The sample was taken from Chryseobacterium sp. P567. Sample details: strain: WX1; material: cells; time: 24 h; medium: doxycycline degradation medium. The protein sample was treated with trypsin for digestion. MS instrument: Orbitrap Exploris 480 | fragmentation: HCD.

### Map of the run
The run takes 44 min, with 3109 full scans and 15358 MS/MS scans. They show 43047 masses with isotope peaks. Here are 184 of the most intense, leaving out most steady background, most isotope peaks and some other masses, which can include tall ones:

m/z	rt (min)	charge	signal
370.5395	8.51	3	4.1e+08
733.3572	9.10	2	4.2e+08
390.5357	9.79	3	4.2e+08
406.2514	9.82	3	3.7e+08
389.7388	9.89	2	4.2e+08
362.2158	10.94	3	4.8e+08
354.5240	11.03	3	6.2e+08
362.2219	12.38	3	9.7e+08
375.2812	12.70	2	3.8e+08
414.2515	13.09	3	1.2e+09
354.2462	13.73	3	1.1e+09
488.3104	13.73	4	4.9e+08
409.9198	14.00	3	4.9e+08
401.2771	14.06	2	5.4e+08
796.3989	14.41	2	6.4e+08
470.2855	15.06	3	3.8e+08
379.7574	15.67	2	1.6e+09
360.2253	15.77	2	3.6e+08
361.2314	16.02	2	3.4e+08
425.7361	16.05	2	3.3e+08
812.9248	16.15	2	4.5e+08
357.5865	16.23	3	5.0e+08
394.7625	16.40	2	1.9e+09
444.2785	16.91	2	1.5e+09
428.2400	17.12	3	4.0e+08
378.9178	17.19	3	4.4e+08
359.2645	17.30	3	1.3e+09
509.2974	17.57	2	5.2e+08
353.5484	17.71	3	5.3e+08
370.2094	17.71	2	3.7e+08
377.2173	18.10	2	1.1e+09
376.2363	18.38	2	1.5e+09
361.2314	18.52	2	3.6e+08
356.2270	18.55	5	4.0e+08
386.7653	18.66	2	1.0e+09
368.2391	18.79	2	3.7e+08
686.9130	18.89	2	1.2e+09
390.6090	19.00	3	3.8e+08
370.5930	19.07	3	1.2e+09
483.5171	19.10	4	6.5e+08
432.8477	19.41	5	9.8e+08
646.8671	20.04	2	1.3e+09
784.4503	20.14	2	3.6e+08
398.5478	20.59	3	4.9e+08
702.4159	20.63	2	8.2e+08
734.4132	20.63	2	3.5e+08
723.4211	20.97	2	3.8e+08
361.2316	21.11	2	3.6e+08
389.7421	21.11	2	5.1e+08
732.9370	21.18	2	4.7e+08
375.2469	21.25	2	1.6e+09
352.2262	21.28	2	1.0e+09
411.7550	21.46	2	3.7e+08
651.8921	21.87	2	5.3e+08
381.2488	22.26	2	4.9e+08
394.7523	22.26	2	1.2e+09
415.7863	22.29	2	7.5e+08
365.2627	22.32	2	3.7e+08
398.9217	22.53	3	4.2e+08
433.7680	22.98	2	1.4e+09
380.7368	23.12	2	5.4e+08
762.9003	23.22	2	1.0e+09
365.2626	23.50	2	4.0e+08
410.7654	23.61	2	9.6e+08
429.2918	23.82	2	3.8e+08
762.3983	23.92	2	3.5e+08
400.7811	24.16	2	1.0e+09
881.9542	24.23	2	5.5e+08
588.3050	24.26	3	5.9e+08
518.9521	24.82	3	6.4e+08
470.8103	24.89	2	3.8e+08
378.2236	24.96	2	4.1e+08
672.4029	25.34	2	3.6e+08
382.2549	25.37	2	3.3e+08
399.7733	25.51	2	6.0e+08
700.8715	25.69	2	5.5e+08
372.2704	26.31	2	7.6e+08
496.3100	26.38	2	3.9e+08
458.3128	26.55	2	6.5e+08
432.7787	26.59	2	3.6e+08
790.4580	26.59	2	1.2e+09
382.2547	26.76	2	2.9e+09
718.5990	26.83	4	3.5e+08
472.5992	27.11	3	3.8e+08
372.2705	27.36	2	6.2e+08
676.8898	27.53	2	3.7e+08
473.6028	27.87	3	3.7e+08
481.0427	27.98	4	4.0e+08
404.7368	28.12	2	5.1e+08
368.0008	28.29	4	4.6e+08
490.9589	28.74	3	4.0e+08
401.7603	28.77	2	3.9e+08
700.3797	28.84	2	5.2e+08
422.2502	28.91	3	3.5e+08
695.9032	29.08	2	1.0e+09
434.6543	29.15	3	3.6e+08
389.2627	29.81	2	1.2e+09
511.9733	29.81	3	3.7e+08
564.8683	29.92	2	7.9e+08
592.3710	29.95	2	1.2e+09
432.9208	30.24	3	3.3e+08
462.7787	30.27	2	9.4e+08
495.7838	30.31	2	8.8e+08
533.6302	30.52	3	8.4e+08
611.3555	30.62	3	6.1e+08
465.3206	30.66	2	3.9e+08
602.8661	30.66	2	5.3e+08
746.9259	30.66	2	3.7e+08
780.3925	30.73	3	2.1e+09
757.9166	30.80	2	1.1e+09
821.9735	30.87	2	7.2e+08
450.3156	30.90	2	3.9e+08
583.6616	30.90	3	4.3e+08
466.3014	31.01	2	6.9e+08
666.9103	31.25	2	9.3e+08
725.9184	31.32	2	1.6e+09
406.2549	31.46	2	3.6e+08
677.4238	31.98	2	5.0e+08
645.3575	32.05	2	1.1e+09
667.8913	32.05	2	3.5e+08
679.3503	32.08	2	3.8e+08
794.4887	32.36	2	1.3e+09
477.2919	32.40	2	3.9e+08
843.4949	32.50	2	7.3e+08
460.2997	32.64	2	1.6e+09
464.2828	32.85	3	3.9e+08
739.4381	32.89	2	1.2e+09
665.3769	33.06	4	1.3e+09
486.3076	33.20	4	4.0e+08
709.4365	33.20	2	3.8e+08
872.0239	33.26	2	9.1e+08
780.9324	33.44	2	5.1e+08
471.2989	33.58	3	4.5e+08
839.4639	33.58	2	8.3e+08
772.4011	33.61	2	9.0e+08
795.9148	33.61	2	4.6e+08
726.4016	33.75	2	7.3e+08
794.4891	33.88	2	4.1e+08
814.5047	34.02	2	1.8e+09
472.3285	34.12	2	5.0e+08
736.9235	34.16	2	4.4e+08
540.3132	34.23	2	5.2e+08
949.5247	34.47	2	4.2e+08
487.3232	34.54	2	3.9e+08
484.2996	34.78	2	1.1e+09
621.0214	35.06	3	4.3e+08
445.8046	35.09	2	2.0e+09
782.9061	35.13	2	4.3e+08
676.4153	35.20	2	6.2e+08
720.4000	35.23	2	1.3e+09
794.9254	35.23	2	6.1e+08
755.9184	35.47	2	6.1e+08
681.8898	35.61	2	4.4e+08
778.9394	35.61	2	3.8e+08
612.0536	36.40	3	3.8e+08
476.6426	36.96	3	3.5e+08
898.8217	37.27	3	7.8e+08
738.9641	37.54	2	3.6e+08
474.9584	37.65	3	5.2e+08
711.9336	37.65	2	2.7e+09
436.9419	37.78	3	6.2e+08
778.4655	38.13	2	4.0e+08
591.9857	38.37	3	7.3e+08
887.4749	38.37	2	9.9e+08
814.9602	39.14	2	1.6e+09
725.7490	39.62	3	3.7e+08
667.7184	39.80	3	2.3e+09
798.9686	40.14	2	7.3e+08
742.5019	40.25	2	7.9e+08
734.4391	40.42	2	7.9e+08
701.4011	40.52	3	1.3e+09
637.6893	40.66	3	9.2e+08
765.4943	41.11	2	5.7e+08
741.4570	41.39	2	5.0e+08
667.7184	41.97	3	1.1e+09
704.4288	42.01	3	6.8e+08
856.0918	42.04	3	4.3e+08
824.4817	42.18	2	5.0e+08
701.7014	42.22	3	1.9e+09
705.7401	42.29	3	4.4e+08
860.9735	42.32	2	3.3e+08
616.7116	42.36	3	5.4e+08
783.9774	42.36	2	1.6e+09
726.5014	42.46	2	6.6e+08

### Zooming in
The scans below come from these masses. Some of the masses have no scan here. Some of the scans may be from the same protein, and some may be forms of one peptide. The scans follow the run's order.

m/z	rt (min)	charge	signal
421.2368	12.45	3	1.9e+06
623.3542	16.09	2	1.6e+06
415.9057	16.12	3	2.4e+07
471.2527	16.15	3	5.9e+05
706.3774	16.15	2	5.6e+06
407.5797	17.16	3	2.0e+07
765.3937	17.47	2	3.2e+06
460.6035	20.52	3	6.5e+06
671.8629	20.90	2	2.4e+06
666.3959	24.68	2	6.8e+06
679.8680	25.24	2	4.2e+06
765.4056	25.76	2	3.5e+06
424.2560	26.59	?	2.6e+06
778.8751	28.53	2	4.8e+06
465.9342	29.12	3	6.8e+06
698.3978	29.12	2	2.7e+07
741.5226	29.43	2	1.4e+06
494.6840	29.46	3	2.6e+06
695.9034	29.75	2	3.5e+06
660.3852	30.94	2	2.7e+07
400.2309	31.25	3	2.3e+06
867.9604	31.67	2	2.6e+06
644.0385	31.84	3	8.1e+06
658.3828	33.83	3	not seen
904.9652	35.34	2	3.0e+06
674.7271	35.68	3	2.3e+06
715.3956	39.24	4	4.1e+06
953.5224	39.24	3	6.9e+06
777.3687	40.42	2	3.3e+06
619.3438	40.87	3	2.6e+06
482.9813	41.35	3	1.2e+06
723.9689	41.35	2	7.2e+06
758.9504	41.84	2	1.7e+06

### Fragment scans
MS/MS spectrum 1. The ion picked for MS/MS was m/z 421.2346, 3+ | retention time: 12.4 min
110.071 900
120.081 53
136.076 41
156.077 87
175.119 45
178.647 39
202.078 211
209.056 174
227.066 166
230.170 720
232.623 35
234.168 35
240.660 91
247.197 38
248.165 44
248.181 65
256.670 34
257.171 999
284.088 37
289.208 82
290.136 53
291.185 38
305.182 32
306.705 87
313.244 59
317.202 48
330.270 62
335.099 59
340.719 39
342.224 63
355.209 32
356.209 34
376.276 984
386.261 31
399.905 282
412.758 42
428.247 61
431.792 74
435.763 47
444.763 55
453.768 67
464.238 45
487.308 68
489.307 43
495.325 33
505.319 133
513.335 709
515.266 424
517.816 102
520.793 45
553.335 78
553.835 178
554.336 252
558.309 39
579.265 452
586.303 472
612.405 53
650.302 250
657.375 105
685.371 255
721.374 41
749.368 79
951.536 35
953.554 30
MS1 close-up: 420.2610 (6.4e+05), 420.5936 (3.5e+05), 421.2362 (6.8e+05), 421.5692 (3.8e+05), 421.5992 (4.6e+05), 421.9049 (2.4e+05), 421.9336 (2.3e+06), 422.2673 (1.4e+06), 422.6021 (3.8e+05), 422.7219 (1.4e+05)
Labelled peaks: y1+ +K(+229.16) = 376.276 | y2+ +H = 513.335 | y2++ = 257.171 | y3+ +V = 612.405 | y3++ = 306.705 | y4++ +A = 342.224 | b1+ +(+229.16)-S = 317.202 | b2+ +M(+15.99) = 464.238 | b3+ +D = 579.265 | b4+ +A = 650.302 | b5+ +V = 749.368 | y2-H2O+ = 495.325 | b3-CH4SO+ = 515.266 | b4-CH4SO+ = 586.303 | b5-CH4SO+ = 685.371 | a1+ = 289.208 | a5+ = 721.374 | precursor-CH4SO+++ = 399.905 | imm(H) = 110.071 | whole tag = 230.170
Candidate: (+229.16)-SM(+15.99)DAVHK(+229.16) [90%]
Protein: tRNA modification GTPase MnmE (mnmE, A0A411DKM1, Chryseobacterium indologenes)

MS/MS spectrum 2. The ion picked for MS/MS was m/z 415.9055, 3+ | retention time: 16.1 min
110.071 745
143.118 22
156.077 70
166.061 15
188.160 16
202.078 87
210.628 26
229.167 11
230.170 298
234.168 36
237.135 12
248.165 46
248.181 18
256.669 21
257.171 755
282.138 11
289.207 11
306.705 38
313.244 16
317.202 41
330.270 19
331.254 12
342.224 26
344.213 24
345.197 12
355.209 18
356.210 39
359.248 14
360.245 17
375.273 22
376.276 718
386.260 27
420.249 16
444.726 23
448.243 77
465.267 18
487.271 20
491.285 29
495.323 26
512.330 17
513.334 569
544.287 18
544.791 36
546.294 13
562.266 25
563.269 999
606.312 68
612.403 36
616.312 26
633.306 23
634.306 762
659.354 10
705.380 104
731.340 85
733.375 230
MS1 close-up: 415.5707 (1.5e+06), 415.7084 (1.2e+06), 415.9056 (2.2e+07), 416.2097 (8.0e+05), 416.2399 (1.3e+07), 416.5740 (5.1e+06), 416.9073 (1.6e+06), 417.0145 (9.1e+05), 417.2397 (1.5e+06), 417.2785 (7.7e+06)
Compared with scan 1, the neutral mass is about 15.99 Da lighter. The peaks in common include scan 1's b1+, y1+, y2+, y2++, y3+, y3++ and y4++. Shifted by that mass: scan 1's b2+ to 448.243, b3+ to 563.269, b4+ to 634.306, b5+ to 733.375.
Labelled peaks: y1+ +K(+229.16) = 376.276 | y2+ +H = 513.334 | y2++ = 257.171 | y3+ +V = 612.403 | y3++ = 306.705 | y4++ +A = 342.224 | b1+ +(+229.16)-S = 317.202 | b2+ +M = 448.243 | b3+ +D = 563.269 | b4+ +A = 634.306 | b5+ +V = 733.375 | y1-NH3+ = 359.248 | y2-H2O+ = 495.323 | a1+ = 289.207 | a2+ = 420.249 | a4+ = 606.312 | a5+ = 705.380 | int VH = 237.135 | imm(H) = 110.071 | whole tag = 230.170
Candidate: (+229.16)-SMDAVHK(+229.16) [99%]
Protein: tRNA modification GTPase MnmE (mnmE, A0A411DKM1, Chryseobacterium indologenes)

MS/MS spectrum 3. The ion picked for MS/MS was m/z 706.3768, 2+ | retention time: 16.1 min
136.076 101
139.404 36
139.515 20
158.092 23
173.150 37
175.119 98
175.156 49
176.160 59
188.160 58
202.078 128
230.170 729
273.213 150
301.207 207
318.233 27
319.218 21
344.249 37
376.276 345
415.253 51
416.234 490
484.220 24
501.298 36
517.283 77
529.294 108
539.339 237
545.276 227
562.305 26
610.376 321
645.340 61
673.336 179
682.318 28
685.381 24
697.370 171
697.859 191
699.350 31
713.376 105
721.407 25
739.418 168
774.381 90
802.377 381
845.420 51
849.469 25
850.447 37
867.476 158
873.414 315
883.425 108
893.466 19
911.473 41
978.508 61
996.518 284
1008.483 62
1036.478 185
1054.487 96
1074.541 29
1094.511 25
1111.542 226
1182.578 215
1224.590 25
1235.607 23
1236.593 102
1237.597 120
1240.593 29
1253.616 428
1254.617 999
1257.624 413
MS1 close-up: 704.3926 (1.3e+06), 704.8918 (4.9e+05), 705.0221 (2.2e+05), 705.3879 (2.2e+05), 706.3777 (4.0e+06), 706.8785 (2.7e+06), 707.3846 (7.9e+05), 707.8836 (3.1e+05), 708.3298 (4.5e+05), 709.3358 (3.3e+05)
Labelled peaks: y1+ +K(+229.16) = 376.276 | y2+ +Y = 539.339 | y3+ +A = 610.376 | y4+ +E = 739.418 | y5+ +Q = 867.476 | y6+ +E = 996.518 | y7+ +D = 1111.542 | b1+ +(+229.16)-A = 301.207 | b2+ +D = 416.234 | b3+ +E = 545.276 | b4+ +Q = 673.336 | b5+ +E = 802.377 | b6+ +A = 873.414 | b7+ +Y = 1036.478 | y4-H2O+ = 721.407 | y5-H2O+ = 849.469 | y5-NH3+ = 850.447 | y6-H2O+ = 978.508 | y7-NH3+ = 1094.511 | a1+ = 273.213 | a3+ = 517.283 | a4+ = 645.340 | a5+ = 774.381 | a6+ = 845.420 | a7+ = 1008.483 | precursor-H2O++ = 697.370 | precursor-NH3++ = 697.859 | imm(Y) = 136.076 | whole tag = 230.170
Candidate: (+229.16)-ADEQEAYK(+229.16) [99%]
Protein: arginine deiminase (EU348_12100, A0A411DNL4, Chryseobacterium indologenes)

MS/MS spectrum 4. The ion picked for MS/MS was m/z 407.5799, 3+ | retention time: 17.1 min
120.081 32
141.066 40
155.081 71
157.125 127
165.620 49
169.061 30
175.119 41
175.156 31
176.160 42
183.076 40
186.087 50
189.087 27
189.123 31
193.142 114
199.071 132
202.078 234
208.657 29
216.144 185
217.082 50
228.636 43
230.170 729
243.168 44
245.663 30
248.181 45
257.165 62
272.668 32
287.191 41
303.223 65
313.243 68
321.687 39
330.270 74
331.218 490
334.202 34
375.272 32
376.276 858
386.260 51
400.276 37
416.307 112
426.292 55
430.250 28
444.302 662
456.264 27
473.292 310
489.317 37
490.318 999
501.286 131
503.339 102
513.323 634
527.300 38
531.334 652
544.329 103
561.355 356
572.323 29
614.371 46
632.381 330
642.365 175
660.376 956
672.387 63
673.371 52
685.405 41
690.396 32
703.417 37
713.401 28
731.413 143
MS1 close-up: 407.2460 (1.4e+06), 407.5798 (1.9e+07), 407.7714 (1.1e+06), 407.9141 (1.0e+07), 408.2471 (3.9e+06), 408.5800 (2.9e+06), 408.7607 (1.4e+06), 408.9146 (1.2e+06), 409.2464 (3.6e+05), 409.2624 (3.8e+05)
Labelled peaks: y1+ +K(+229.16) = 376.276 | y2+ +N = 490.318 | y2++ = 245.663 | y3+ +A = 561.355 | y4+ +E = 690.396 | b1+ +(+229.16)-T = 331.218 | b2+ +L = 444.302 | b3+ +S = 531.334 | b4+ +E = 660.376 | b5+ +A = 731.413 | y2-NH3+ = 473.292 | y3-NH3+ = 544.329 | y3-NH3++ = 272.668 | y4-H2O+ = 672.387 | y4-NH3+ = 673.371 | b2-H2O+ = 426.292 | b3-H2O+ = 513.323 | b4-H2O+ = 642.365 | b5-H2O+ = 713.401 | a1+ = 303.223 | a2+ = 416.307 | a3+ = 503.339 | a4+ = 632.381 | a5+ = 703.417 | int AN = 186.087 | int SE-CO = 189.087 | int SE-H2O = 199.071 | int SE = 217.082 | whole tag = 230.170
Candidate: (+229.16)-TLSEANK(+229.16) [45%] / (+229.16)-TISEANK(+229.16) [45%]
Protein: OmpH family outer membrane protein (EU348_05680, A0A411DK39, Chryseobacterium indologenes)

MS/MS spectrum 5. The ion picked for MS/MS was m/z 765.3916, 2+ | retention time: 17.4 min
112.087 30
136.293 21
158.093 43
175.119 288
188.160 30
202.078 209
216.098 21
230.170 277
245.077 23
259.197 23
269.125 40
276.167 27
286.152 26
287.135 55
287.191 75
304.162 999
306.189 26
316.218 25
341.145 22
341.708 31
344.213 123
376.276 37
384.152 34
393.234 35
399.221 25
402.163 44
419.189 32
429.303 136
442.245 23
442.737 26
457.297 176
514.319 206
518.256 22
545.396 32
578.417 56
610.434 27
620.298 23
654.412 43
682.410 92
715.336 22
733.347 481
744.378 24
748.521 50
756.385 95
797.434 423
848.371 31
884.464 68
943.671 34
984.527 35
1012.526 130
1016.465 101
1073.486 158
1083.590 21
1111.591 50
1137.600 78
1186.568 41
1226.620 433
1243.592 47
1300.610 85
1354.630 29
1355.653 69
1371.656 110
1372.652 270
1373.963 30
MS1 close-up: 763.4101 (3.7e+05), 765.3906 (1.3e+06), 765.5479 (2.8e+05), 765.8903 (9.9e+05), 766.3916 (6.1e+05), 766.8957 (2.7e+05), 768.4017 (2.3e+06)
Labelled peaks: y1+ +R = 175.119 | y2+ +E = 304.162 | y3+ +D = 419.189 | y4+ +V = 518.256 | y6+ +SQ = 733.347 | y7+ +D = 848.371 | y9+ +PA = 1016.465 | y10+ +G = 1073.486 | y11+ +L = 1186.568 | y12+ +G = 1243.592 | b1+ +(+229.16)-G = 287.191 | b2+ +G = 344.213 | b3+ +L = 457.297 | b4+ +G = 514.319 | b6+ +PA = 682.410 | b7+ +D = 797.434 | b8+ +S = 884.464 | b9+ +Q = 1012.526 | b10+ +V = 1111.591 | b11+ +D = 1226.620 | b12+ +E = 1355.653 | y1-NH3+ = 158.093 | y2-H2O+ = 286.152 | y2-NH3+ = 287.135 | y3-NH3+ = 402.163 | y6-H2O+ = 715.336 | a1+ = 259.197 | a2+ = 316.218 | a3+ = 429.303 | a6+ = 654.412 | a9+ = 984.527 | precursor-H2O++ = 756.385 | int SQ = 216.098 | int DE = 245.077 | int GPAD = 341.145 | imm(R-NH3) = 112.087 | whole tag = 230.170
Candidate: (+229.16)-GGLGPADSQVDER [99%]
Protein: Outer membrane protein assembly factor (EU348_22005, A0A411DTM6, Chryseobacterium indologenes)

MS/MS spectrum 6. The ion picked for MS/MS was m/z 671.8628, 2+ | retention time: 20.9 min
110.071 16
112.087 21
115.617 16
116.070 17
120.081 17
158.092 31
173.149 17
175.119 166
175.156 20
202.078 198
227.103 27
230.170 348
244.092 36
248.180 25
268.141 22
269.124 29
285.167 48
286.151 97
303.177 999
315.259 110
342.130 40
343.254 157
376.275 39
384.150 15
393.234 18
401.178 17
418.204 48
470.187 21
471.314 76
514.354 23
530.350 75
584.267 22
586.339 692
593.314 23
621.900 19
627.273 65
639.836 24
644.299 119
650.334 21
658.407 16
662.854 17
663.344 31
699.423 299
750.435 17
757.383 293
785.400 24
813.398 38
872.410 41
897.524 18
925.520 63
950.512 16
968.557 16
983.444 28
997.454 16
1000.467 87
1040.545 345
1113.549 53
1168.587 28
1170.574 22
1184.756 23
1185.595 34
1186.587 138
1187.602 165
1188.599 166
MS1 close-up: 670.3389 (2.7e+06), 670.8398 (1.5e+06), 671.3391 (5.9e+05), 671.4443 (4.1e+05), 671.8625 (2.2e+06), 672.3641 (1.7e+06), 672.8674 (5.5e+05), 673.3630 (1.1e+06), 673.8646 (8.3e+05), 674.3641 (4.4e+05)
Labelled peaks: y1+ +R = 175.119 | y2+ +Q = 303.177 | y3+ +N(+0.98) = 418.204 | y5+ +PE = 644.299 | y6+ +I = 757.383 | y7+ +D = 872.410 | y8+ +Q = 1000.467 | b1+ +(+229.16)-I = 343.254 | b2+ +Q = 471.314 | b3+ +D = 586.339 | b4+ +I = 699.423 | b6+ +PE = 925.520 | b7+ +N(+0.98) = 1040.545 | y1-NH3+ = 158.092 | y2-H2O+ = 285.167 | y2-NH3+ = 286.151 | y3-NH3+ = 401.178 | y5-NH3+ = 627.273 | y8-NH3+ = 983.444 | a1+ = 315.259 | a6+ = 897.524 | precursor-H2O++ = 662.854 | precursor-NH3++ = 663.344 | int PE = 227.103 | int QD = 244.092 | int PEN(+0.98) = 342.130 | int PEN(+0.98)Q = 470.187 | imm(R-NH3) = 112.087 | whole tag = 230.170
Candidate: (+229.16)-IQDIPEN(+0.98)QR [99%]
Protein: Uncharacterized protein (EU348_01025, A0A411DHQ6, Chryseobacterium indologenes)

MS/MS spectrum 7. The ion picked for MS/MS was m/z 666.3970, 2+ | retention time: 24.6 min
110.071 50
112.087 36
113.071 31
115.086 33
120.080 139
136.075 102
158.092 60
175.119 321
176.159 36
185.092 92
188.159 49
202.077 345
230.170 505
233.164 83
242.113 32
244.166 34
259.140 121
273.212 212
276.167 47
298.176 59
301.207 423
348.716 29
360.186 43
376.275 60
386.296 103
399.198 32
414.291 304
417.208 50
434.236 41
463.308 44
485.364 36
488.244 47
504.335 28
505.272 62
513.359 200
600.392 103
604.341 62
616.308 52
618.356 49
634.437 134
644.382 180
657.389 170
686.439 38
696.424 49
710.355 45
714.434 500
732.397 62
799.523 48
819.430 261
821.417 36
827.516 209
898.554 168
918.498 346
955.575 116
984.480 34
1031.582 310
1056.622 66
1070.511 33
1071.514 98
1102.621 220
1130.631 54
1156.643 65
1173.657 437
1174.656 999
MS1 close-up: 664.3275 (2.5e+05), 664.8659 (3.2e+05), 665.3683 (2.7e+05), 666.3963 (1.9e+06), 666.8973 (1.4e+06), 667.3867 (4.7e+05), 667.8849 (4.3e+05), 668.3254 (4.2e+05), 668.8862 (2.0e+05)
Labelled peaks: y1+ +R = 175.119 | y2+ +T = 276.167 | y4+ +GT = 434.236 | y5+ +A = 505.272 | y6+ +I = 618.356 | y7+ +N = 732.397 | y8+ +S = 819.430 | y9+ +V = 918.498 | y10+ +I = 1031.582 | b1+ +(+229.16)-A = 301.207 | b2+ +I = 414.291 | b3+ +V = 513.359 | b4+ +S = 600.392 | b5+ +N = 714.434 | b6+ +I = 827.516 | b7+ +A = 898.554 | b8+ +G = 955.575 | b9+ +T = 1056.622 | y1-NH3+ = 158.092 | y2-NH3+ = 259.140 | y3-NH3+ = 360.186 | y4-NH3+ = 417.208 | y5-NH3+ = 488.244 | b5-H2O+ = 696.424 | a1+ = 273.212 | a2+ = 386.296 | a3+ = 485.364 | a5+ = 686.439 | a6+ = 799.523 | precursor-H2O++ = 657.389 | imm(R-NH3) = 112.087 | whole tag = 230.170
Candidate: (+229.16)-AIVSNIAGTTR [99%]
Protein: tRNA modification GTPase MnmE (mnmE, A0A411DKM1, Chryseobacterium indologenes)

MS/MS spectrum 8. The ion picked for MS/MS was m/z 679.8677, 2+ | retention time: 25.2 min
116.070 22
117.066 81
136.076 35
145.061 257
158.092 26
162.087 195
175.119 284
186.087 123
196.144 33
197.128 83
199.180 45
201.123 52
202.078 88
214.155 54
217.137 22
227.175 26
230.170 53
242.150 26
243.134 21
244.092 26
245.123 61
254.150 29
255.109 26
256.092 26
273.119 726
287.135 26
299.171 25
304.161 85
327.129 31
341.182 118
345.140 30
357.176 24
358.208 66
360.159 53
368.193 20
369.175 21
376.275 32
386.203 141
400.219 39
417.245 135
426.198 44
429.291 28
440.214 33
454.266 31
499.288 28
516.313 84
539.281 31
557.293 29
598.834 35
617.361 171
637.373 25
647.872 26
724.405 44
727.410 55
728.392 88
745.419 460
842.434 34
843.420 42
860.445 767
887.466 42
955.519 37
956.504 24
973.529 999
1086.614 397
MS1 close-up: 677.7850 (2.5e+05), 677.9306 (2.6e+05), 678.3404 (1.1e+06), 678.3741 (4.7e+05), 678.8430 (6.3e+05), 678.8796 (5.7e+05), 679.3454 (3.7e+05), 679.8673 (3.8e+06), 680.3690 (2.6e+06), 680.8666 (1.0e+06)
Labelled peaks: y1+ +R = 175.119 | y2+ +E = 304.161 | y3+ +L = 417.245 | y4+ +V = 516.313 | y5+ +T = 617.361 | y6+ +Q = 745.419 | y7+ +D = 860.445 | y8+ +L = 973.529 | y9+ +I = 1086.614 | b2+ +SG = 145.061 | b3+ +Q = 273.119 | b4+ +I = 386.203 | b5+ +L = 499.288 | b8+ +DQT = 843.420 | y1-NH3+ = 158.092 | y2-NH3+ = 287.135 | y3-NH3+ = 400.219 | y6-H2O+ = 727.410 | y6-NH3+ = 728.392 | y7-H2O+ = 842.434 | y8-H2O+ = 955.519 | y8-NH3+ = 956.504 | y10-H2O++ = 598.834 | b3-H2O+ = 255.109 | b3-NH3+ = 256.092 | b4-H2O+ = 368.193 | b4-NH3+ = 369.175 | a2+ = 117.066 | a3+ = 245.123 | a4+ = 358.208 | int GQ = 186.087 | int IL-CO = 199.180 | int TV = 201.123 | int QI-CO = 214.155 | int IL = 227.175 | int QI = 242.150 | int LE = 243.134 | int DQ = 244.092 | int GQI = 299.171 | int DQT-H2O = 327.129 | int DQT = 345.140 | int LDQ = 357.176
Candidate: SGQILDQTVLER [99%]
Protein: Outer membrane protein assembly factor (EU348_22005, A0A411DTM6, Chryseobacterium indologenes)

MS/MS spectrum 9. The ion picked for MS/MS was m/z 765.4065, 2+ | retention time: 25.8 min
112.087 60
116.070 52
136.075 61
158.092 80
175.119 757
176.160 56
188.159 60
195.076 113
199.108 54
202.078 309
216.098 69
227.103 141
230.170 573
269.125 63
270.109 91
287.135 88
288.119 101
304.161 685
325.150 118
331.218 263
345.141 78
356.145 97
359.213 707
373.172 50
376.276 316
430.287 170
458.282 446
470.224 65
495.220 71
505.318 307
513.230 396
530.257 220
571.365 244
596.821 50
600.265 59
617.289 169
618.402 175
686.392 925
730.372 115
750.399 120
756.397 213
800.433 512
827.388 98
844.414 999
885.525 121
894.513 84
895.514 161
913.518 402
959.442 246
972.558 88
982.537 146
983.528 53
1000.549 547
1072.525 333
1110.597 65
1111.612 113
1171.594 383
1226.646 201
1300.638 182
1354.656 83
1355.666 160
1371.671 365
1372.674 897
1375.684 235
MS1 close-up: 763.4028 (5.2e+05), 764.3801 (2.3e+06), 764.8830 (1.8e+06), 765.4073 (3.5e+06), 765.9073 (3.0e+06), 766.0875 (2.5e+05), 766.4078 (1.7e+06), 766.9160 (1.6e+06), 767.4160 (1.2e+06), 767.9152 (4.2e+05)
Labelled peaks: y1+ +R = 175.119 | y2+ +E = 304.161 | y4+ +PE = 530.257 | y5+ +S = 617.289 | y6+ +L = 730.372 | y7+ +N = 844.414 | y8+ +N(+0.98) = 959.442 | y9+ +I = 1072.525 | y10+ +V = 1171.594 | b1+ +(+229.16)-E = 359.213 | b2+ +V = 458.282 | b3+ +I = 571.365 | b4+ +N(+0.98) = 686.392 | b5+ +N = 800.433 | b6+ +L = 913.518 | b7+ +S = 1000.549 | b9+ +PE = 1226.646 | y1-NH3+ = 158.092 | y2-NH3+ = 287.135 | y4-NH3+ = 513.230 | y5-NH3+ = 600.265 | y7-NH3+ = 827.388 | b6-H2O+ = 895.514 | b7-H2O+ = 982.537 | b7-NH3+ = 983.528 | a1+ = 331.218 | a2+ = 430.287 | a6+ = 885.525 | a7+ = 972.558 | precursor-H2O++ = 756.397 | int PE-CO = 199.108 | int PE = 227.103 | int PEE = 356.145 | imm(R-NH3) = 112.087 | whole tag = 230.170
Candidate: (+229.16)-EVIN(+0.98)NLSPEER [99%]
Protein: Periplasmic heavy metal sensor (EU348_19230, A0A411DS53, Chryseobacterium indologenes)

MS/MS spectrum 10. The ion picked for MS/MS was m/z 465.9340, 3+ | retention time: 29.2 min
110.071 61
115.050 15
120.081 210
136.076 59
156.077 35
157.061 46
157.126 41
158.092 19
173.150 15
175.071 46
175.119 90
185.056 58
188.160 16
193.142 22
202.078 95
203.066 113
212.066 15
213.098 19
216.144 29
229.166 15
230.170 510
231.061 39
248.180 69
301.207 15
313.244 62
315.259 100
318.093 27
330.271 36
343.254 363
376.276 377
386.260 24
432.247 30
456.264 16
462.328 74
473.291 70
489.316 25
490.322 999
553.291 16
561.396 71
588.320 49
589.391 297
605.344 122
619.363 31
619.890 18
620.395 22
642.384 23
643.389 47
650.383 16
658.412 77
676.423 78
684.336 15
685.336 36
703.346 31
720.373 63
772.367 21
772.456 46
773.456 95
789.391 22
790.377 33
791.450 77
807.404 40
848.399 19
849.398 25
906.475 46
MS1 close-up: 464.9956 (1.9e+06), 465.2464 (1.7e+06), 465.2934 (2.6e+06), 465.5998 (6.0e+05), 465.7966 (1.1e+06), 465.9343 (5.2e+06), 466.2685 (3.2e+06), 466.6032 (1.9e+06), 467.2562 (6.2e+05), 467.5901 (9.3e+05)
Labelled peaks: y1+ +K(+229.16) = 376.276 | y3+ +DN = 605.344 | y4+ +D = 720.373 | y5+ +S = 807.404 | b1+ +(+229.16)-I = 343.254 | b2+ +F = 490.322 | b3+ +V = 589.391 | b4+ +S = 676.423 | b5+ +D = 791.450 | b6+ +D = 906.475 | y2-NH3+ = 473.291 | y3-NH3+ = 588.320 | y4-NH3+ = 703.346 | y5-H2O+ = 789.391 | y5-NH3+ = 790.377 | b4-H2O+ = 658.412 | a1+ = 315.259 | a2+ = 462.328 | a3+ = 561.396 | int SD-CO = 175.071 | int SD-H2O = 185.056 | int SD = 203.066 | int DD = 231.061 | int SDD = 318.093 | imm(F) = 120.081 | whole tag = 230.170
Candidate: (+229.16)-IFVSDDNK(+229.16) [99%]
Protein: beta-N-acetylhexosaminidase (EU348_08710, A0A411DLK2, Chryseobacterium indologenes)

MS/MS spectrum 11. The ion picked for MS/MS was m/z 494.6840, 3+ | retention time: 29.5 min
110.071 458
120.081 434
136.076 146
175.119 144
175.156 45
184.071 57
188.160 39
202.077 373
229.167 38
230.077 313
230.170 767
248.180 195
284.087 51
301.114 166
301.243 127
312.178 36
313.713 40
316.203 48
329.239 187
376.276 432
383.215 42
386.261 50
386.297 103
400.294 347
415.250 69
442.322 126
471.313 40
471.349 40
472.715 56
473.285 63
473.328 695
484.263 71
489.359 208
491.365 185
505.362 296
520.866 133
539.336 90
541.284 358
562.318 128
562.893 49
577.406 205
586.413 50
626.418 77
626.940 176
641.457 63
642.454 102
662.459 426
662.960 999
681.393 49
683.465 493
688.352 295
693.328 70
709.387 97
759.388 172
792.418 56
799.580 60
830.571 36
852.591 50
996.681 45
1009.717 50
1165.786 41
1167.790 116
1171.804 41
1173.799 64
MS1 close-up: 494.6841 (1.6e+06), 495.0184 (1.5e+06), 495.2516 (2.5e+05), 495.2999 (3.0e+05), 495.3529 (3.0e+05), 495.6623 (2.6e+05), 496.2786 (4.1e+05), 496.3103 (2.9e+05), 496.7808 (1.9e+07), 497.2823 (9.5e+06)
Labelled peaks: y1+ +K(+229.16) = 376.276 | y2+ +P = 473.328 | y3+ +L = 586.413 | y4+ +P = 683.465 | y5++ +K(+229.16) = 520.866 | y6++ +L = 577.406 | b1+ +(+229.16)-V = 329.239 | b2+ +L = 442.322 | b3+ +K(+229.16) = 799.580 | b3++ = 400.294 | b5+ +PL = 1009.717 | b5++ = 505.362 | a1+ = 301.243 | whole tag = 230.170
Candidate: (+229.16)-VLK(+229.16)PLPK(+229.16) [99%]
Protein: Outer membrane protein assembly factor (EU348_22005, A0A411DTM6, Chryseobacterium indologenes)

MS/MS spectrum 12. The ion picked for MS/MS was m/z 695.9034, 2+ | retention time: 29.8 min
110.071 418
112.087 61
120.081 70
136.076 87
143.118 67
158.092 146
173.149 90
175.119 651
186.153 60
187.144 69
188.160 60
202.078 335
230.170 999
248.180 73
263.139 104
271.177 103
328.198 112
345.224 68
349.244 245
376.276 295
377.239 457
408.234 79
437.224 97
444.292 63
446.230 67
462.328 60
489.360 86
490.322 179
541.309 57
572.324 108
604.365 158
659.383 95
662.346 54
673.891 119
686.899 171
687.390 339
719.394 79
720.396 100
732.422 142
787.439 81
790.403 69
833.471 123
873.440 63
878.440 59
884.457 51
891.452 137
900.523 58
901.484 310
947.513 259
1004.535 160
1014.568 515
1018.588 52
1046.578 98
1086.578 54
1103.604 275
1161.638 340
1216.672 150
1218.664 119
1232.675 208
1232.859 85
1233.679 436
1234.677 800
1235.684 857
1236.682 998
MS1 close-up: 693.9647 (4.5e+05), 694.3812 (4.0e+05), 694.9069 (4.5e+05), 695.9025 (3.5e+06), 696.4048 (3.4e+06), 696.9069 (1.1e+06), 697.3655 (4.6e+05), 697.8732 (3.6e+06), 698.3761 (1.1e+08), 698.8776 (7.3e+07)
Labelled peaks: y1+ +R = 175.119 | y8+ = 900.523 | y9+ +N = 1014.568 | b1+ +(+229.16)-F = 377.239 | b4+ +NGN = 662.346 | b5+ +Q = 790.403 | b6+ +T = 891.452 | b7+ +L = 1004.535 | b8+ +V = 1103.604 | y1-NH3+ = 158.092 | y2-NH3+ = 271.177 | b6-H2O+ = 873.440 | b8-NH3+ = 1086.578 | a1+ = 349.244 | precursor-H2O++ = 686.899 | precursor-NH3++ = 687.390 | imm(R-NH3) = 112.087 | imm(F) = 120.081 | whole tag = 230.170
Candidate: (+229.16)-FNGNQTLVLR [99%]
Protein: Outer membrane protein assembly factor (EU348_22005, A0A411DTM6, Chryseobacterium indologenes)

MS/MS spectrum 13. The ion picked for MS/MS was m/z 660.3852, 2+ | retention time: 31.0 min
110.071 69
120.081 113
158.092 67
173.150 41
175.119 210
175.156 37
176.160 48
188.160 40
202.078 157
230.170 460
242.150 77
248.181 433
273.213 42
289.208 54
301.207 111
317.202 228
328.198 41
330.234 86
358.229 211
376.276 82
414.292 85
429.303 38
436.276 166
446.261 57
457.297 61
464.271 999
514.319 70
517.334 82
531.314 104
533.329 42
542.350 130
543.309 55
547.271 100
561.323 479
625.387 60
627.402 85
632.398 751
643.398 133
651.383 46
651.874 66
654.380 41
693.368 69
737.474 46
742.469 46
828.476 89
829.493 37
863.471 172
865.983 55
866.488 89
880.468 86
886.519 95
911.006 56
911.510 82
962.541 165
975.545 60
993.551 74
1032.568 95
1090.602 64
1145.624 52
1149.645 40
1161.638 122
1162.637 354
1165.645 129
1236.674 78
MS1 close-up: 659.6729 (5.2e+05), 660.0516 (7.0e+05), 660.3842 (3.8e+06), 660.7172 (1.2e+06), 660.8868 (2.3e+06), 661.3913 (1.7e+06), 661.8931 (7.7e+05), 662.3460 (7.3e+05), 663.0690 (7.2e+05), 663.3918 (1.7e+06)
Labelled peaks: y1+ +R = 175.119 | y7+ = 693.368 | y9+ +GI = 863.471 | y10+ +V = 962.541 | b1+ +(+229.16)-Q = 358.229 | b2+ +V = 457.297 | b3+ +G = 514.319 | b4+ +I = 627.402 | b7+ +GSG = 828.476 | b8+ +F = 975.545 | b9+ +G = 1032.568 | y1-NH3+ = 158.092 | y3-NH3+ = 328.198 | a1+ = 330.234 | a2+ = 429.303 | precursor-H2O++ = 651.383 | precursor-NH3++ = 651.874 | imm(F) = 120.081 | whole tag = 230.170
Candidate: (+229.16)-QVGIGSGFGLR [98%]
Protein: Outer membrane protein assembly factor (EU348_22005, A0A411DTM6, Chryseobacterium indologenes)

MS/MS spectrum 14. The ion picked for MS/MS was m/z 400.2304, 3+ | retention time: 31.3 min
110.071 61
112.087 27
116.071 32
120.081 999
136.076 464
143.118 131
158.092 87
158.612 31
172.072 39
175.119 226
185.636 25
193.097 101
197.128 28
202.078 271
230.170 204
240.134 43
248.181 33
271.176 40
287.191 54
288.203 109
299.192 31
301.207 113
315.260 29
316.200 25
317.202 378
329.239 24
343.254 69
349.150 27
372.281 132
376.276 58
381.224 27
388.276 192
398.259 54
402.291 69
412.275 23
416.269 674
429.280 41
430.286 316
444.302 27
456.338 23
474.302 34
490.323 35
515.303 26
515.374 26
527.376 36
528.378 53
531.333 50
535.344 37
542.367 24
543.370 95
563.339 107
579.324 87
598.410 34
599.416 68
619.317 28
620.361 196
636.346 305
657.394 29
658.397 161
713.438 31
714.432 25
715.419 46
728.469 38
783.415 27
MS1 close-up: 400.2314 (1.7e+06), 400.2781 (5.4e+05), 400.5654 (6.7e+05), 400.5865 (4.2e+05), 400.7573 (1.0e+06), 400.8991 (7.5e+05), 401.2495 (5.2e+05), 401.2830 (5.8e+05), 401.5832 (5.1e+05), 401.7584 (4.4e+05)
Labelled peaks: y1+ +R = 175.119 | y2+ +L = 288.203 | y4+ +YQ = 579.324 | y5+ +G = 636.346 | b1+ +(+229.16)-S = 317.202 | b2+ +V = 416.269 | b3+ +F = 563.339 | b4+ +G = 620.361 | y1-NH3+ = 158.092 | y2-NH3+ = 271.176 | y5-NH3+ = 619.317 | b2-H2O+ = 398.259 | a2+ = 388.276 | a3+ = 535.344 | int GYQ = 349.150 | imm(R-NH3) = 112.087 | imm(F) = 120.081 | imm(Y) = 136.076 | whole tag = 230.170
Candidate: (+229.16)-SVFGYQLR [98%]
Protein: Thymidylate synthase (thyA, A0A411DJ58, Chryseobacterium indologenes)

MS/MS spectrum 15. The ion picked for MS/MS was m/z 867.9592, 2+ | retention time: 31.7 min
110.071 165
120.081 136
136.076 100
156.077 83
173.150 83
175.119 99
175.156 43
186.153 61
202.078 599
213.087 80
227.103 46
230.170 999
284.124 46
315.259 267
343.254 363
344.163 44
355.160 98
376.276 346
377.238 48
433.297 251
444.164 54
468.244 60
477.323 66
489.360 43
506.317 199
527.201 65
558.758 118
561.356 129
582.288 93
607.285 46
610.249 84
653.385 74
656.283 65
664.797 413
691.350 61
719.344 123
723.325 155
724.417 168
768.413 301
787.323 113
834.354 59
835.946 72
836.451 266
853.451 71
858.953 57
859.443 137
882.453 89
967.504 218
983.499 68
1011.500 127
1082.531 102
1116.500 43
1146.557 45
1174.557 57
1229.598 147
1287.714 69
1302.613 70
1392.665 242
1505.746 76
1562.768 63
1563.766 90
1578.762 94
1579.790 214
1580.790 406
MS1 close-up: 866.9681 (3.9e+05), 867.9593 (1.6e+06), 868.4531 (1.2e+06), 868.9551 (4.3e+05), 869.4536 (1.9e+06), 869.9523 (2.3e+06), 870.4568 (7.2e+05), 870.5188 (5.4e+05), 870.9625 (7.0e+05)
Labelled peaks: y1+ +K(+229.16) = 376.276 | y2+ +G = 433.297 | y3+ +Q = 561.356 | y4+ +Y = 724.417 | y6+ +NE = 967.504 | y7+ +D = 1082.531 | y8+ +F = 1229.598 | y9+ +Y = 1392.665 | b1+ +(+229.16)-I = 343.254 | b2+ +Y = 506.317 | b3+ +F = 653.385 | b4+ +D = 768.413 | b5+ +N = 882.453 | b6+ +E = 1011.500 | b7+ +Y = 1174.557 | b8+ +Q = 1302.613 | a1+ = 315.259 | a6+ = 983.499 | precursor-H2O++ = 858.953 | precursor-NH3++ = 859.443 | imm(F) = 120.081 | imm(Y) = 136.076 | whole tag = 230.170
Candidate: (+229.16)-IYFDNEYQGK(+229.16) [99%]
Protein: N-acetyltransferase (EU348_02720, A0A411DIC6, Chryseobacterium indologenes)

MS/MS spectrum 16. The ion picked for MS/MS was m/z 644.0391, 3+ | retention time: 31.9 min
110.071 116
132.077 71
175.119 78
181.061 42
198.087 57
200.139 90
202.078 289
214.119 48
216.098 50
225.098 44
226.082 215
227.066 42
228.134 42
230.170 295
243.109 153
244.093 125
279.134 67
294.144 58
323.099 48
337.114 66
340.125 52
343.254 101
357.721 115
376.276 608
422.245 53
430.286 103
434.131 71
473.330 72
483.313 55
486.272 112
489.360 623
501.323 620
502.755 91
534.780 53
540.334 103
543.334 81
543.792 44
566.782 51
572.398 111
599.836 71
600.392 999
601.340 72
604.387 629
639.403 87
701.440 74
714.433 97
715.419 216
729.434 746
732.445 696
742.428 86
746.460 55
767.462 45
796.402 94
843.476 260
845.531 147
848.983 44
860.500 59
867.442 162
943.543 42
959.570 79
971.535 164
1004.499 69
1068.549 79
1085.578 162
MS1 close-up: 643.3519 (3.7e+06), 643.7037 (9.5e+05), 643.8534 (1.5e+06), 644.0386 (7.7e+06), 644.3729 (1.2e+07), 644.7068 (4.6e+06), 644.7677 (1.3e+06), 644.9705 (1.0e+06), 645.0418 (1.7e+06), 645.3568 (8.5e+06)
Labelled peaks: y1+ +K(+229.16) = 376.276 | y2+ +L = 489.360 | y3+ +D = 604.387 | y4+ +Q = 732.445 | y5+ +I = 845.531 | y6+ +N = 959.570 | y8++ +NQ = 601.340 | b1+ +(+229.16)-I = 343.254 | b2+ +S = 430.286 | b3+ +A = 501.323 | b4+ +V = 600.392 | b5+ +E = 729.434 | b6+ +N = 843.476 | b7+ +Q = 971.535 | b8+ +N = 1085.578 | y4-H2O+ = 714.433 | y4-NH3+ = 715.419 | y4-H2O++ = 357.721 | b3-H2O+ = 483.313 | b8-NH3+ = 1068.549 | a3+ = 473.330 | a4+ = 572.398 | a5+ = 701.440 | a7+ = 943.543 | int NI-CO = 200.139 | int EN-CO = 216.098 | int EN-H2O = 226.082 | int NI = 228.134 | int NQ = 243.109 | int EN = 244.093 | whole tag = 230.170
Candidate: (+229.16)-ISAVENQNIQDLK(+229.16) [99%]
Protein: tRNA modification GTPase MnmE (mnmE, A0A411DKM1, Chryseobacterium indologenes)

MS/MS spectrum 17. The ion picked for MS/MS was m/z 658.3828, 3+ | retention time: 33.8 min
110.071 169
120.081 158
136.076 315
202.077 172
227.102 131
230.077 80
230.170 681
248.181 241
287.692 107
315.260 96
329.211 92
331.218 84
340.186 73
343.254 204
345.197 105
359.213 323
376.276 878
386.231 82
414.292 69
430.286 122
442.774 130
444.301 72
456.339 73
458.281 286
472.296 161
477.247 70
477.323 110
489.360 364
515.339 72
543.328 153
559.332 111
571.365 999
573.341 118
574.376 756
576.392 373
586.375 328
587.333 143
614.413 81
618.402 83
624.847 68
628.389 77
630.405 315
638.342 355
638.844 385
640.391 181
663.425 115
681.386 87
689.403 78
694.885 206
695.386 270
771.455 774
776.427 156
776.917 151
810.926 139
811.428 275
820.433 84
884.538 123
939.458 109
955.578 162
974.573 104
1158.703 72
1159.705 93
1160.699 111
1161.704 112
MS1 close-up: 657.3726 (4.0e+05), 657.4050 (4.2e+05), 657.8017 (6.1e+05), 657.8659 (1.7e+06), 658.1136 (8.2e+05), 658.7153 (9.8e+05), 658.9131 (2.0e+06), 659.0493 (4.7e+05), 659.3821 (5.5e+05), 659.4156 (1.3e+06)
Labelled peaks: y1+ +K(+229.16) = 376.276 | y2+ +T = 477.323 | y3+ +P = 574.376 | y3++ = 287.692 | y4+ +D = 689.403 | y5+ +S = 776.427 | b2+ +(+229.16)-AI = 414.292 | b3+ +T = 515.339 | b4+ +A = 586.375 | b6+ +AN = 771.455 | b7+ +I = 884.538 | b8+ +A = 955.578 | whole tag = 230.170
Candidate: (+229.16)-AITAANIALESDPTK(+229.16) [98%]
Protein: L-serine dehydratase (EU348_16180, A0A411DQN2, Chryseobacterium indologenes)

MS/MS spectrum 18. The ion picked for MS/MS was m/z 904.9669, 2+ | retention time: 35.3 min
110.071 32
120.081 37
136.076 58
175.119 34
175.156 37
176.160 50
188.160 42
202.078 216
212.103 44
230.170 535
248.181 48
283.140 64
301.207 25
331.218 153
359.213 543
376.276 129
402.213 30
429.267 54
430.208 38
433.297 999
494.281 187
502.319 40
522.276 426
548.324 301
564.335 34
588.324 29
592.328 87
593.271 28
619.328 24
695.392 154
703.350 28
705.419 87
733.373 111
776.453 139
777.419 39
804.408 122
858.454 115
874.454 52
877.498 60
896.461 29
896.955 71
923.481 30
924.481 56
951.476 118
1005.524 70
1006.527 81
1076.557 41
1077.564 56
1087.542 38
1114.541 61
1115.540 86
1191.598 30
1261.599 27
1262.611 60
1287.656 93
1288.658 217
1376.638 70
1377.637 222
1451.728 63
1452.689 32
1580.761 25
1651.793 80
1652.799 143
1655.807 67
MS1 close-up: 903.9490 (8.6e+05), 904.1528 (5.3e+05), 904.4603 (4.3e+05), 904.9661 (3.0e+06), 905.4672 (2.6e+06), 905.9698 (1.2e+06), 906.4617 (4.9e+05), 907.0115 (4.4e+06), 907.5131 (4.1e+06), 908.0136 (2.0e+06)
Labelled peaks: y1+ +K(+229.16) = 376.276 | y2+ +G = 433.297 | y3+ +N(+0.98) = 548.324 | y4+ +F = 695.392 | y5+ +Y = 858.454 | y6+ +F = 1005.524 | y7+ +A = 1076.557 | y9+ +PN = 1287.656 | b1+ +(+229.16)-E = 359.213 | b2+ +Y = 522.276 | b3+ +P = 619.328 | b4+ +N = 733.373 | b5+ +A = 804.408 | b6+ +F = 951.476 | b7+ +Y = 1114.541 | b8+ +F = 1261.599 | b9+ +N(+0.98) = 1376.638 | a1+ = 331.218 | a2+ = 494.281 | a6+ = 923.481 | precursor-NH3++ = 896.461 | int PN = 212.103 | int PNA = 283.140 | int PNAF = 430.208 | int PNAFY = 593.271 | imm(F) = 120.081 | imm(Y) = 136.076 | whole tag = 230.170 | y6+ isotope = 1006.527
Candidate: (+229.16)-EYPNAFYFN(+0.98)GK(+229.16) [99%]
Protein: Outer membrane protein assembly factor (EU348_22005, A0A411DTM6, Chryseobacterium indologenes)

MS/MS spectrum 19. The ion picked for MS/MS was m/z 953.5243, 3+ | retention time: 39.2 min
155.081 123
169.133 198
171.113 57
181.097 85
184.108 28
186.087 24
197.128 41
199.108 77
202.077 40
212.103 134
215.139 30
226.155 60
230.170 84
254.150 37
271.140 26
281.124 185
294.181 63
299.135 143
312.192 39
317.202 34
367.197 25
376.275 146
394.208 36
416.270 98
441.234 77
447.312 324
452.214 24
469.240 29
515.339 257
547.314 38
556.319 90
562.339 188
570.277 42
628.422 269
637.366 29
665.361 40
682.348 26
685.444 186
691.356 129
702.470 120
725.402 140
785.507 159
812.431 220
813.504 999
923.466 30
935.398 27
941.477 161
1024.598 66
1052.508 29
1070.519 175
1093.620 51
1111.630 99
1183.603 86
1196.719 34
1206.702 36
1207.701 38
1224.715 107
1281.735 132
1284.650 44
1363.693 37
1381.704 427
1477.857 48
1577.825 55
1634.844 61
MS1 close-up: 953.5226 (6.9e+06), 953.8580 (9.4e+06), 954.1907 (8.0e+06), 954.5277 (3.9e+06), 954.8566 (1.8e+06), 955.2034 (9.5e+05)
Labelled peaks: y1+ +K(+229.16) = 376.275 | y2+ +A = 447.312 | y3+ +D = 562.339 | y4+ +Y = 725.402 | y5+ +S = 812.431 | y6+ +E = 941.477 | y7+ +E = 1070.519 | y8+ +L = 1183.603 | y9+ +T = 1284.650 | y10+ +P = 1381.704 | y10++ = 691.356 | y12+ +PV = 1577.825 | y13+ +G = 1634.844 | b1+ +(+229.16)-S = 317.202 | b2+ +V = 416.270 | b3+ +V = 515.339 | b4+ +L = 628.422 | b5+ +G = 685.444 | b6+ +Q = 813.504 | b8+ +PN = 1024.598 | b9+ +S = 1111.630 | b10+ +L = 1224.715 | b11+ +G = 1281.735 | b13+ +PV = 1477.857 | y6-H2O+ = 923.466 | y7-H2O+ = 1052.508 | y10-H2O+ = 1363.693 | y10-H2O++ = 682.348 | b9-H2O+ = 1093.620 | b10-H2O+ = 1206.702 | a6+ = 785.507 | a10+ = 1196.719 | int GP = 155.081 | int PV-CO = 169.133 | int LG = 171.113 | int PT-H2O = 181.097 | int PN-CO = 184.108 | int GQ = 186.087 | int PV = 197.128 | int PT = 199.108 | int PN = 212.103 | int TL = 215.139 | int GPV = 254.150 | int PNS-H2O = 281.124 | int PVP = 294.181 | int PNS = 299.135 | int PTL = 312.192 | int PTLE = 441.234 | int PNSLG = 469.240 | int PTLEE = 570.277 | whole tag = 230.170 | b10-H2O+ isotope = 1207.701
Candidate: (+229.16)-SVVLGQPNSLGPVPTLEESYDAK(+229.16) [99%]
Protein: arginine deiminase (EU348_12100, A0A411DNL4, Chryseobacterium indologenes)

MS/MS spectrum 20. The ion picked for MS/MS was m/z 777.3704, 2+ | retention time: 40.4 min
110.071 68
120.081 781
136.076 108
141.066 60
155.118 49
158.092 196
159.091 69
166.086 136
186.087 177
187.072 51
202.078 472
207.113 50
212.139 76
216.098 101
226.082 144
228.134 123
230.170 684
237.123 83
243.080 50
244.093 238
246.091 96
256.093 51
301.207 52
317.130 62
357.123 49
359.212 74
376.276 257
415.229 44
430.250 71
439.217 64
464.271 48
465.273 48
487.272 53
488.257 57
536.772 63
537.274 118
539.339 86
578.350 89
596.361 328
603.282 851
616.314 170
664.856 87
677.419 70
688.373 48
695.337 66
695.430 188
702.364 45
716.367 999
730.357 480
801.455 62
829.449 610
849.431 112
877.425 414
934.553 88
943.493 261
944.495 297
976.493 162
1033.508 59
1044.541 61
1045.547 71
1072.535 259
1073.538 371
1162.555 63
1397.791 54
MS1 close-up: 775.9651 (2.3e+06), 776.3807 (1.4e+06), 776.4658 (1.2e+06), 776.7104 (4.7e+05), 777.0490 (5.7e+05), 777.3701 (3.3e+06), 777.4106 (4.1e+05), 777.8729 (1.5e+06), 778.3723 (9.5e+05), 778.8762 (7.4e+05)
Labelled peaks: y1+ +F = 166.086 | y2+ +A = 237.123 | b1+ +(+229.16)-E = 359.212 | b2+ +E = 488.257 | b3+ +D = 603.282 | b4+ +I = 716.367 | b5+ +I = 829.449 | b6+ +N = 943.493 | b7+ +E = 1072.535 | a4+ = 688.373 | a5+ = 801.455 | a7+ = 1044.541 | int MNA = 317.130 | imm(F) = 120.081 | whole tag = 230.170 | b6+ isotope = 944.495 | a7+ isotope = 1045.547
Candidate: (+229.16)-EEDIINEMNAF [99%]
Protein: arginine deiminase (EU348_12100, A0A411DNL4, Chryseobacterium indologenes)

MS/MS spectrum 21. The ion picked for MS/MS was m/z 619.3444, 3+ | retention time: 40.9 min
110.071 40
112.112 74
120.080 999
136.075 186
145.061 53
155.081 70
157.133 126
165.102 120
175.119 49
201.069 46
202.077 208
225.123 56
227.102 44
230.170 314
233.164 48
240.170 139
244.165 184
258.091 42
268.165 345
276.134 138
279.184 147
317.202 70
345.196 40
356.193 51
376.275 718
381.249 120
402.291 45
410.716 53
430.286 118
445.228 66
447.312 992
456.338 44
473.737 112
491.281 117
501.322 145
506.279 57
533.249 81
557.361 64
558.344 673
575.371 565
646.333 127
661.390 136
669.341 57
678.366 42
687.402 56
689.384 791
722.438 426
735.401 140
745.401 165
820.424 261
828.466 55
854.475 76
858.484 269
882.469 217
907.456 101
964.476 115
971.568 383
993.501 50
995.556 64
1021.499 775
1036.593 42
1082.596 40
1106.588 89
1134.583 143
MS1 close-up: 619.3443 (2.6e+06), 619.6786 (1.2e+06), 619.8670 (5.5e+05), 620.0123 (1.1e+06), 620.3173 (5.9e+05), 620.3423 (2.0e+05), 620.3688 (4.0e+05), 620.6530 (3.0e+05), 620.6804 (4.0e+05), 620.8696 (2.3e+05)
Labelled peaks: y1+ +K(+229.16) = 376.275 | y2+ +A = 447.312 | y3+ +Q = 575.371 | y4+ +F = 722.438 | y8+ = 1036.593 | b1+ +(+229.16)-S = 317.202 | b2+ +I = 430.286 | b3+ +A = 501.322 | b4+ +G = 558.344 | b5+ +M = 689.384 | b6+ +M = 820.424 | b7+ +S = 907.456 | b8+ +G = 964.476 | b9+ +G = 1021.499 | b10+ +L = 1134.583 | y3-H2O+ = 557.361 | a2+ = 402.291 | a5+ = 661.390 | a9+ = 993.501 | a10+ = 1106.588 | int SG = 145.061 | int FQ = 276.134 | imm(F) = 120.080 | whole tag = 230.170
Candidate: (+229.16)-SIAGMMSGGLFQAK(+229.16) [99%]
Protein: AIM24 family protein (EU348_10145, A0A411DMK6, Chryseobacterium indologenes)

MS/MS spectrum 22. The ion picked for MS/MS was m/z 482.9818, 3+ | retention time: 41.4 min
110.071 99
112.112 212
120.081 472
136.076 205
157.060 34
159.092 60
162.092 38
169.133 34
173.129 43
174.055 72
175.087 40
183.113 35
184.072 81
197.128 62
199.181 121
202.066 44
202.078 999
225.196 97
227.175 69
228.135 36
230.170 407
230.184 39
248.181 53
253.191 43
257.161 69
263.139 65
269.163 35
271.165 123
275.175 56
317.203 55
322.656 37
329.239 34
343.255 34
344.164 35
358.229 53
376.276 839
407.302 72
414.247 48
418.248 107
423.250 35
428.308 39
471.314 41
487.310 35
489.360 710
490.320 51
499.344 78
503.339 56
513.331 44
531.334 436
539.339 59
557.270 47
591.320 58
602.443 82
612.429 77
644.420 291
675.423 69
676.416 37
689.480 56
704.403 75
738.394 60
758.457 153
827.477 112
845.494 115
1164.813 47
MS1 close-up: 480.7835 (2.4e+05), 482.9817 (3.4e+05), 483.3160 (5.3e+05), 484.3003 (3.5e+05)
Labelled peaks: y1+ +K(+229.16) = 376.276 | y2+ +L = 489.360 | y3+ +L = 602.443 | y4+ +S = 689.480 | b1+ +(+229.16)-S = 317.203 | b2+ +T = 418.248 | b3+ +L = 531.334 | b4+ +L = 644.420 | b5+ +N = 758.457 | b6+ +S = 845.494 | b6-H2O+ = 827.477 | a3+ = 503.339 | whole tag = 230.170
Candidate: (+229.16)-STLLNSLLK(+229.16) [99%]
Protein: tRNA modification GTPase MnmE (mnmE, A0A411DKM1, Chryseobacterium indologenes)

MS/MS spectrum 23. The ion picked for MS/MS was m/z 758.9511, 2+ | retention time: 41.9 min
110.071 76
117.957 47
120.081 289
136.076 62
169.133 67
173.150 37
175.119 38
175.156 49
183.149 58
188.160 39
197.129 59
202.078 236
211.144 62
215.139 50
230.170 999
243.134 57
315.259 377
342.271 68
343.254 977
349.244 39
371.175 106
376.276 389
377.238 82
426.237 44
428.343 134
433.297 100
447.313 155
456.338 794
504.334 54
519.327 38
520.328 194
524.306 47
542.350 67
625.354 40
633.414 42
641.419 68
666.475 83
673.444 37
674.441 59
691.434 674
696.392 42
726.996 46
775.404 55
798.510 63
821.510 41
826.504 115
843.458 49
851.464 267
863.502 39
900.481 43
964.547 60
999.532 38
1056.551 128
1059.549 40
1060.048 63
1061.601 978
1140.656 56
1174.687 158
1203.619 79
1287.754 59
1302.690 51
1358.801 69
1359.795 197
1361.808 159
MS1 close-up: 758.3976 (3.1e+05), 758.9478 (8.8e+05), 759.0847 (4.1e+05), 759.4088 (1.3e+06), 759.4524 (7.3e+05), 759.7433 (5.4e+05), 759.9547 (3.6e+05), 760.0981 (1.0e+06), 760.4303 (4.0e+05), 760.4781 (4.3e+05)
Labelled peaks: y1+ +K(+229.16) = 376.276 | y2+ +Q = 504.334 | y4+ +GI = 674.441 | y5+ +F = 821.510 | y8+ +FTA = 1140.656 | b1+ +(+229.16)-F = 377.238 | b2+ +F = 524.306 | b3+ +T = 625.354 | b4+ +A = 696.392 | b5+ +F = 843.458 | b6+ +G = 900.481 | a1+ = 349.244 | imm(F) = 120.081 | whole tag = 230.170
Candidate: (+229.16)-FFTAFGIQK(+229.16) [90%]
Protein: GLPGLI family protein (EU348_15355, A0A411DQ41, Chryseobacterium indologenes)

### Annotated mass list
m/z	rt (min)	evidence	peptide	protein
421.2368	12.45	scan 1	(+229.16)-SM(+15.99)DAVHK(+229.16)	mnmE
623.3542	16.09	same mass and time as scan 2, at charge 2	(+229.16)-SMDAVHK(+229.16)	mnmE
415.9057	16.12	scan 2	(+229.16)-SMDAVHK(+229.16)	mnmE
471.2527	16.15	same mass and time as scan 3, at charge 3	(+229.16)-ADEQEAYK(+229.16)	arginine deiminase (A0A411DNL4)
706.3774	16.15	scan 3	(+229.16)-ADEQEAYK(+229.16)	arginine deiminase (A0A411DNL4)
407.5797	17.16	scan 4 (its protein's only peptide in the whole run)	(+229.16)-TLSEANK(+229.16) (I or L uncertain)	OmpH family outer membrane protein (A0A411DK39) (rests on one peptide)
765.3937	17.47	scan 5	(+229.16)-GGLGPADSQVDER	Outer membrane protein assembly factor (A0A411DTM6)
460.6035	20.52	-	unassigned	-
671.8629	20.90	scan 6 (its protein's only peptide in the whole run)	(+229.16)-IQDIPEN(+0.98)QR	Uncharacterized protein (A0A411DHQ6) (rests on one peptide)
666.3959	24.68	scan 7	(+229.16)-AIVSNIAGTTR	mnmE
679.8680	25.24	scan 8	SGQILDQTVLER	Outer membrane protein assembly factor (A0A411DTM6)
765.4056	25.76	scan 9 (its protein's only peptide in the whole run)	(+229.16)-EVIN(+0.98)NLSPEER	Periplasmic heavy metal sensor (A0A411DS53) (rests on one peptide)
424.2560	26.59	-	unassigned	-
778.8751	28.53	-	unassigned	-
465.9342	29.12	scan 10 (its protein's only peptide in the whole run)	(+229.16)-IFVSDDNK(+229.16)	beta-N-acetylhexosaminidase (A0A411DLK2) (rests on one peptide)
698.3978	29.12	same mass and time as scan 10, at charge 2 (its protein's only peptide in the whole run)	(+229.16)-IFVSDDNK(+229.16)	beta-N-acetylhexosaminidase (A0A411DLK2) (rests on one peptide)
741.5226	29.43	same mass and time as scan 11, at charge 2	(+229.16)-VLK(+229.16)PLPK(+229.16)	Outer membrane protein assembly factor (A0A411DTM6)
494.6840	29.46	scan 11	(+229.16)-VLK(+229.16)PLPK(+229.16)	Outer membrane protein assembly factor (A0A411DTM6)
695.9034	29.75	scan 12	(+229.16)-FNGNQTLVLR	Outer membrane protein assembly factor (A0A411DTM6)
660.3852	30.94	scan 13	(+229.16)-QVGIGSGFGLR	Outer membrane protein assembly factor (A0A411DTM6)
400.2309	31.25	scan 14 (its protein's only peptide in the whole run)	(+229.16)-SVFGYQLR	thyA (rests on one peptide)
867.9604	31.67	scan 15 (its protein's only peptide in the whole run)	(+229.16)-IYFDNEYQGK(+229.16)	N-acetyltransferase (A0A411DIC6) (rests on one peptide)
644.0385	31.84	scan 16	(+229.16)-ISAVENQNIQDLK(+229.16)	mnmE
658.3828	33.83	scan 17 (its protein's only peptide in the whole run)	(+229.16)-AITAANIALESDPTK(+229.16)	L-serine dehydratase (A0A411DQN2) (rests on one peptide)
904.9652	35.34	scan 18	(+229.16)-EYPNAFYFN(+0.98)GK(+229.16)	Outer membrane protein assembly factor (A0A411DTM6)
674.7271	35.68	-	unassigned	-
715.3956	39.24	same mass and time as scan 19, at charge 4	(+229.16)-SVVLGQPNSLGPVPTLEESYDAK(+229.16)	arginine deiminase (A0A411DNL4)
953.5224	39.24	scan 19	(+229.16)-SVVLGQPNSLGPVPTLEESYDAK(+229.16)	arginine deiminase (A0A411DNL4)
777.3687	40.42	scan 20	(+229.16)-EEDIINEMNAF	arginine deiminase (A0A411DNL4)
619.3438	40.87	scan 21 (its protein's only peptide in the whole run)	(+229.16)-SIAGMMSGGLFQAK(+229.16)	AIM24 family protein (A0A411DMK6) (rests on one peptide)
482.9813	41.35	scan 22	(+229.16)-STLLNSLLK(+229.16)	mnmE
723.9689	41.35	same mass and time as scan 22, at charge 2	(+229.16)-STLLNSLLK(+229.16)	mnmE
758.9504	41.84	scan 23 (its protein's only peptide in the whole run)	(+229.16)-FFTAFGIQK(+229.16)	GLPGLI family protein (A0A411DQ41) (rests on one peptide)

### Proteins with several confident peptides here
- Scans 1, 2, 7, 16 and 22: 4 peptides of tRNA modification GTPase MnmE (mnmE, A0A411DKM1, Chryseobacterium indologenes). These scans cover residues 231-239, 243-253, 363-375 and 406-412 of its 461 residues.
- Scans 3, 19 and 20: 3 peptides of arginine deiminase (EU348_12100, A0A411DNL4, Chryseobacterium indologenes). These scans cover residues 14-36, 49-59 and 105-112 of its 304 residues.
- Scans 5, 8, 11, 12, 13 and 18: 6 peptides of Outer membrane protein assembly factor (EU348_22005, A0A411DTM6, Chryseobacterium indologenes). These scans cover residues 223-234, 388-394, 638-648, 697-706, 742-754 and 812-822 of its 869 residues.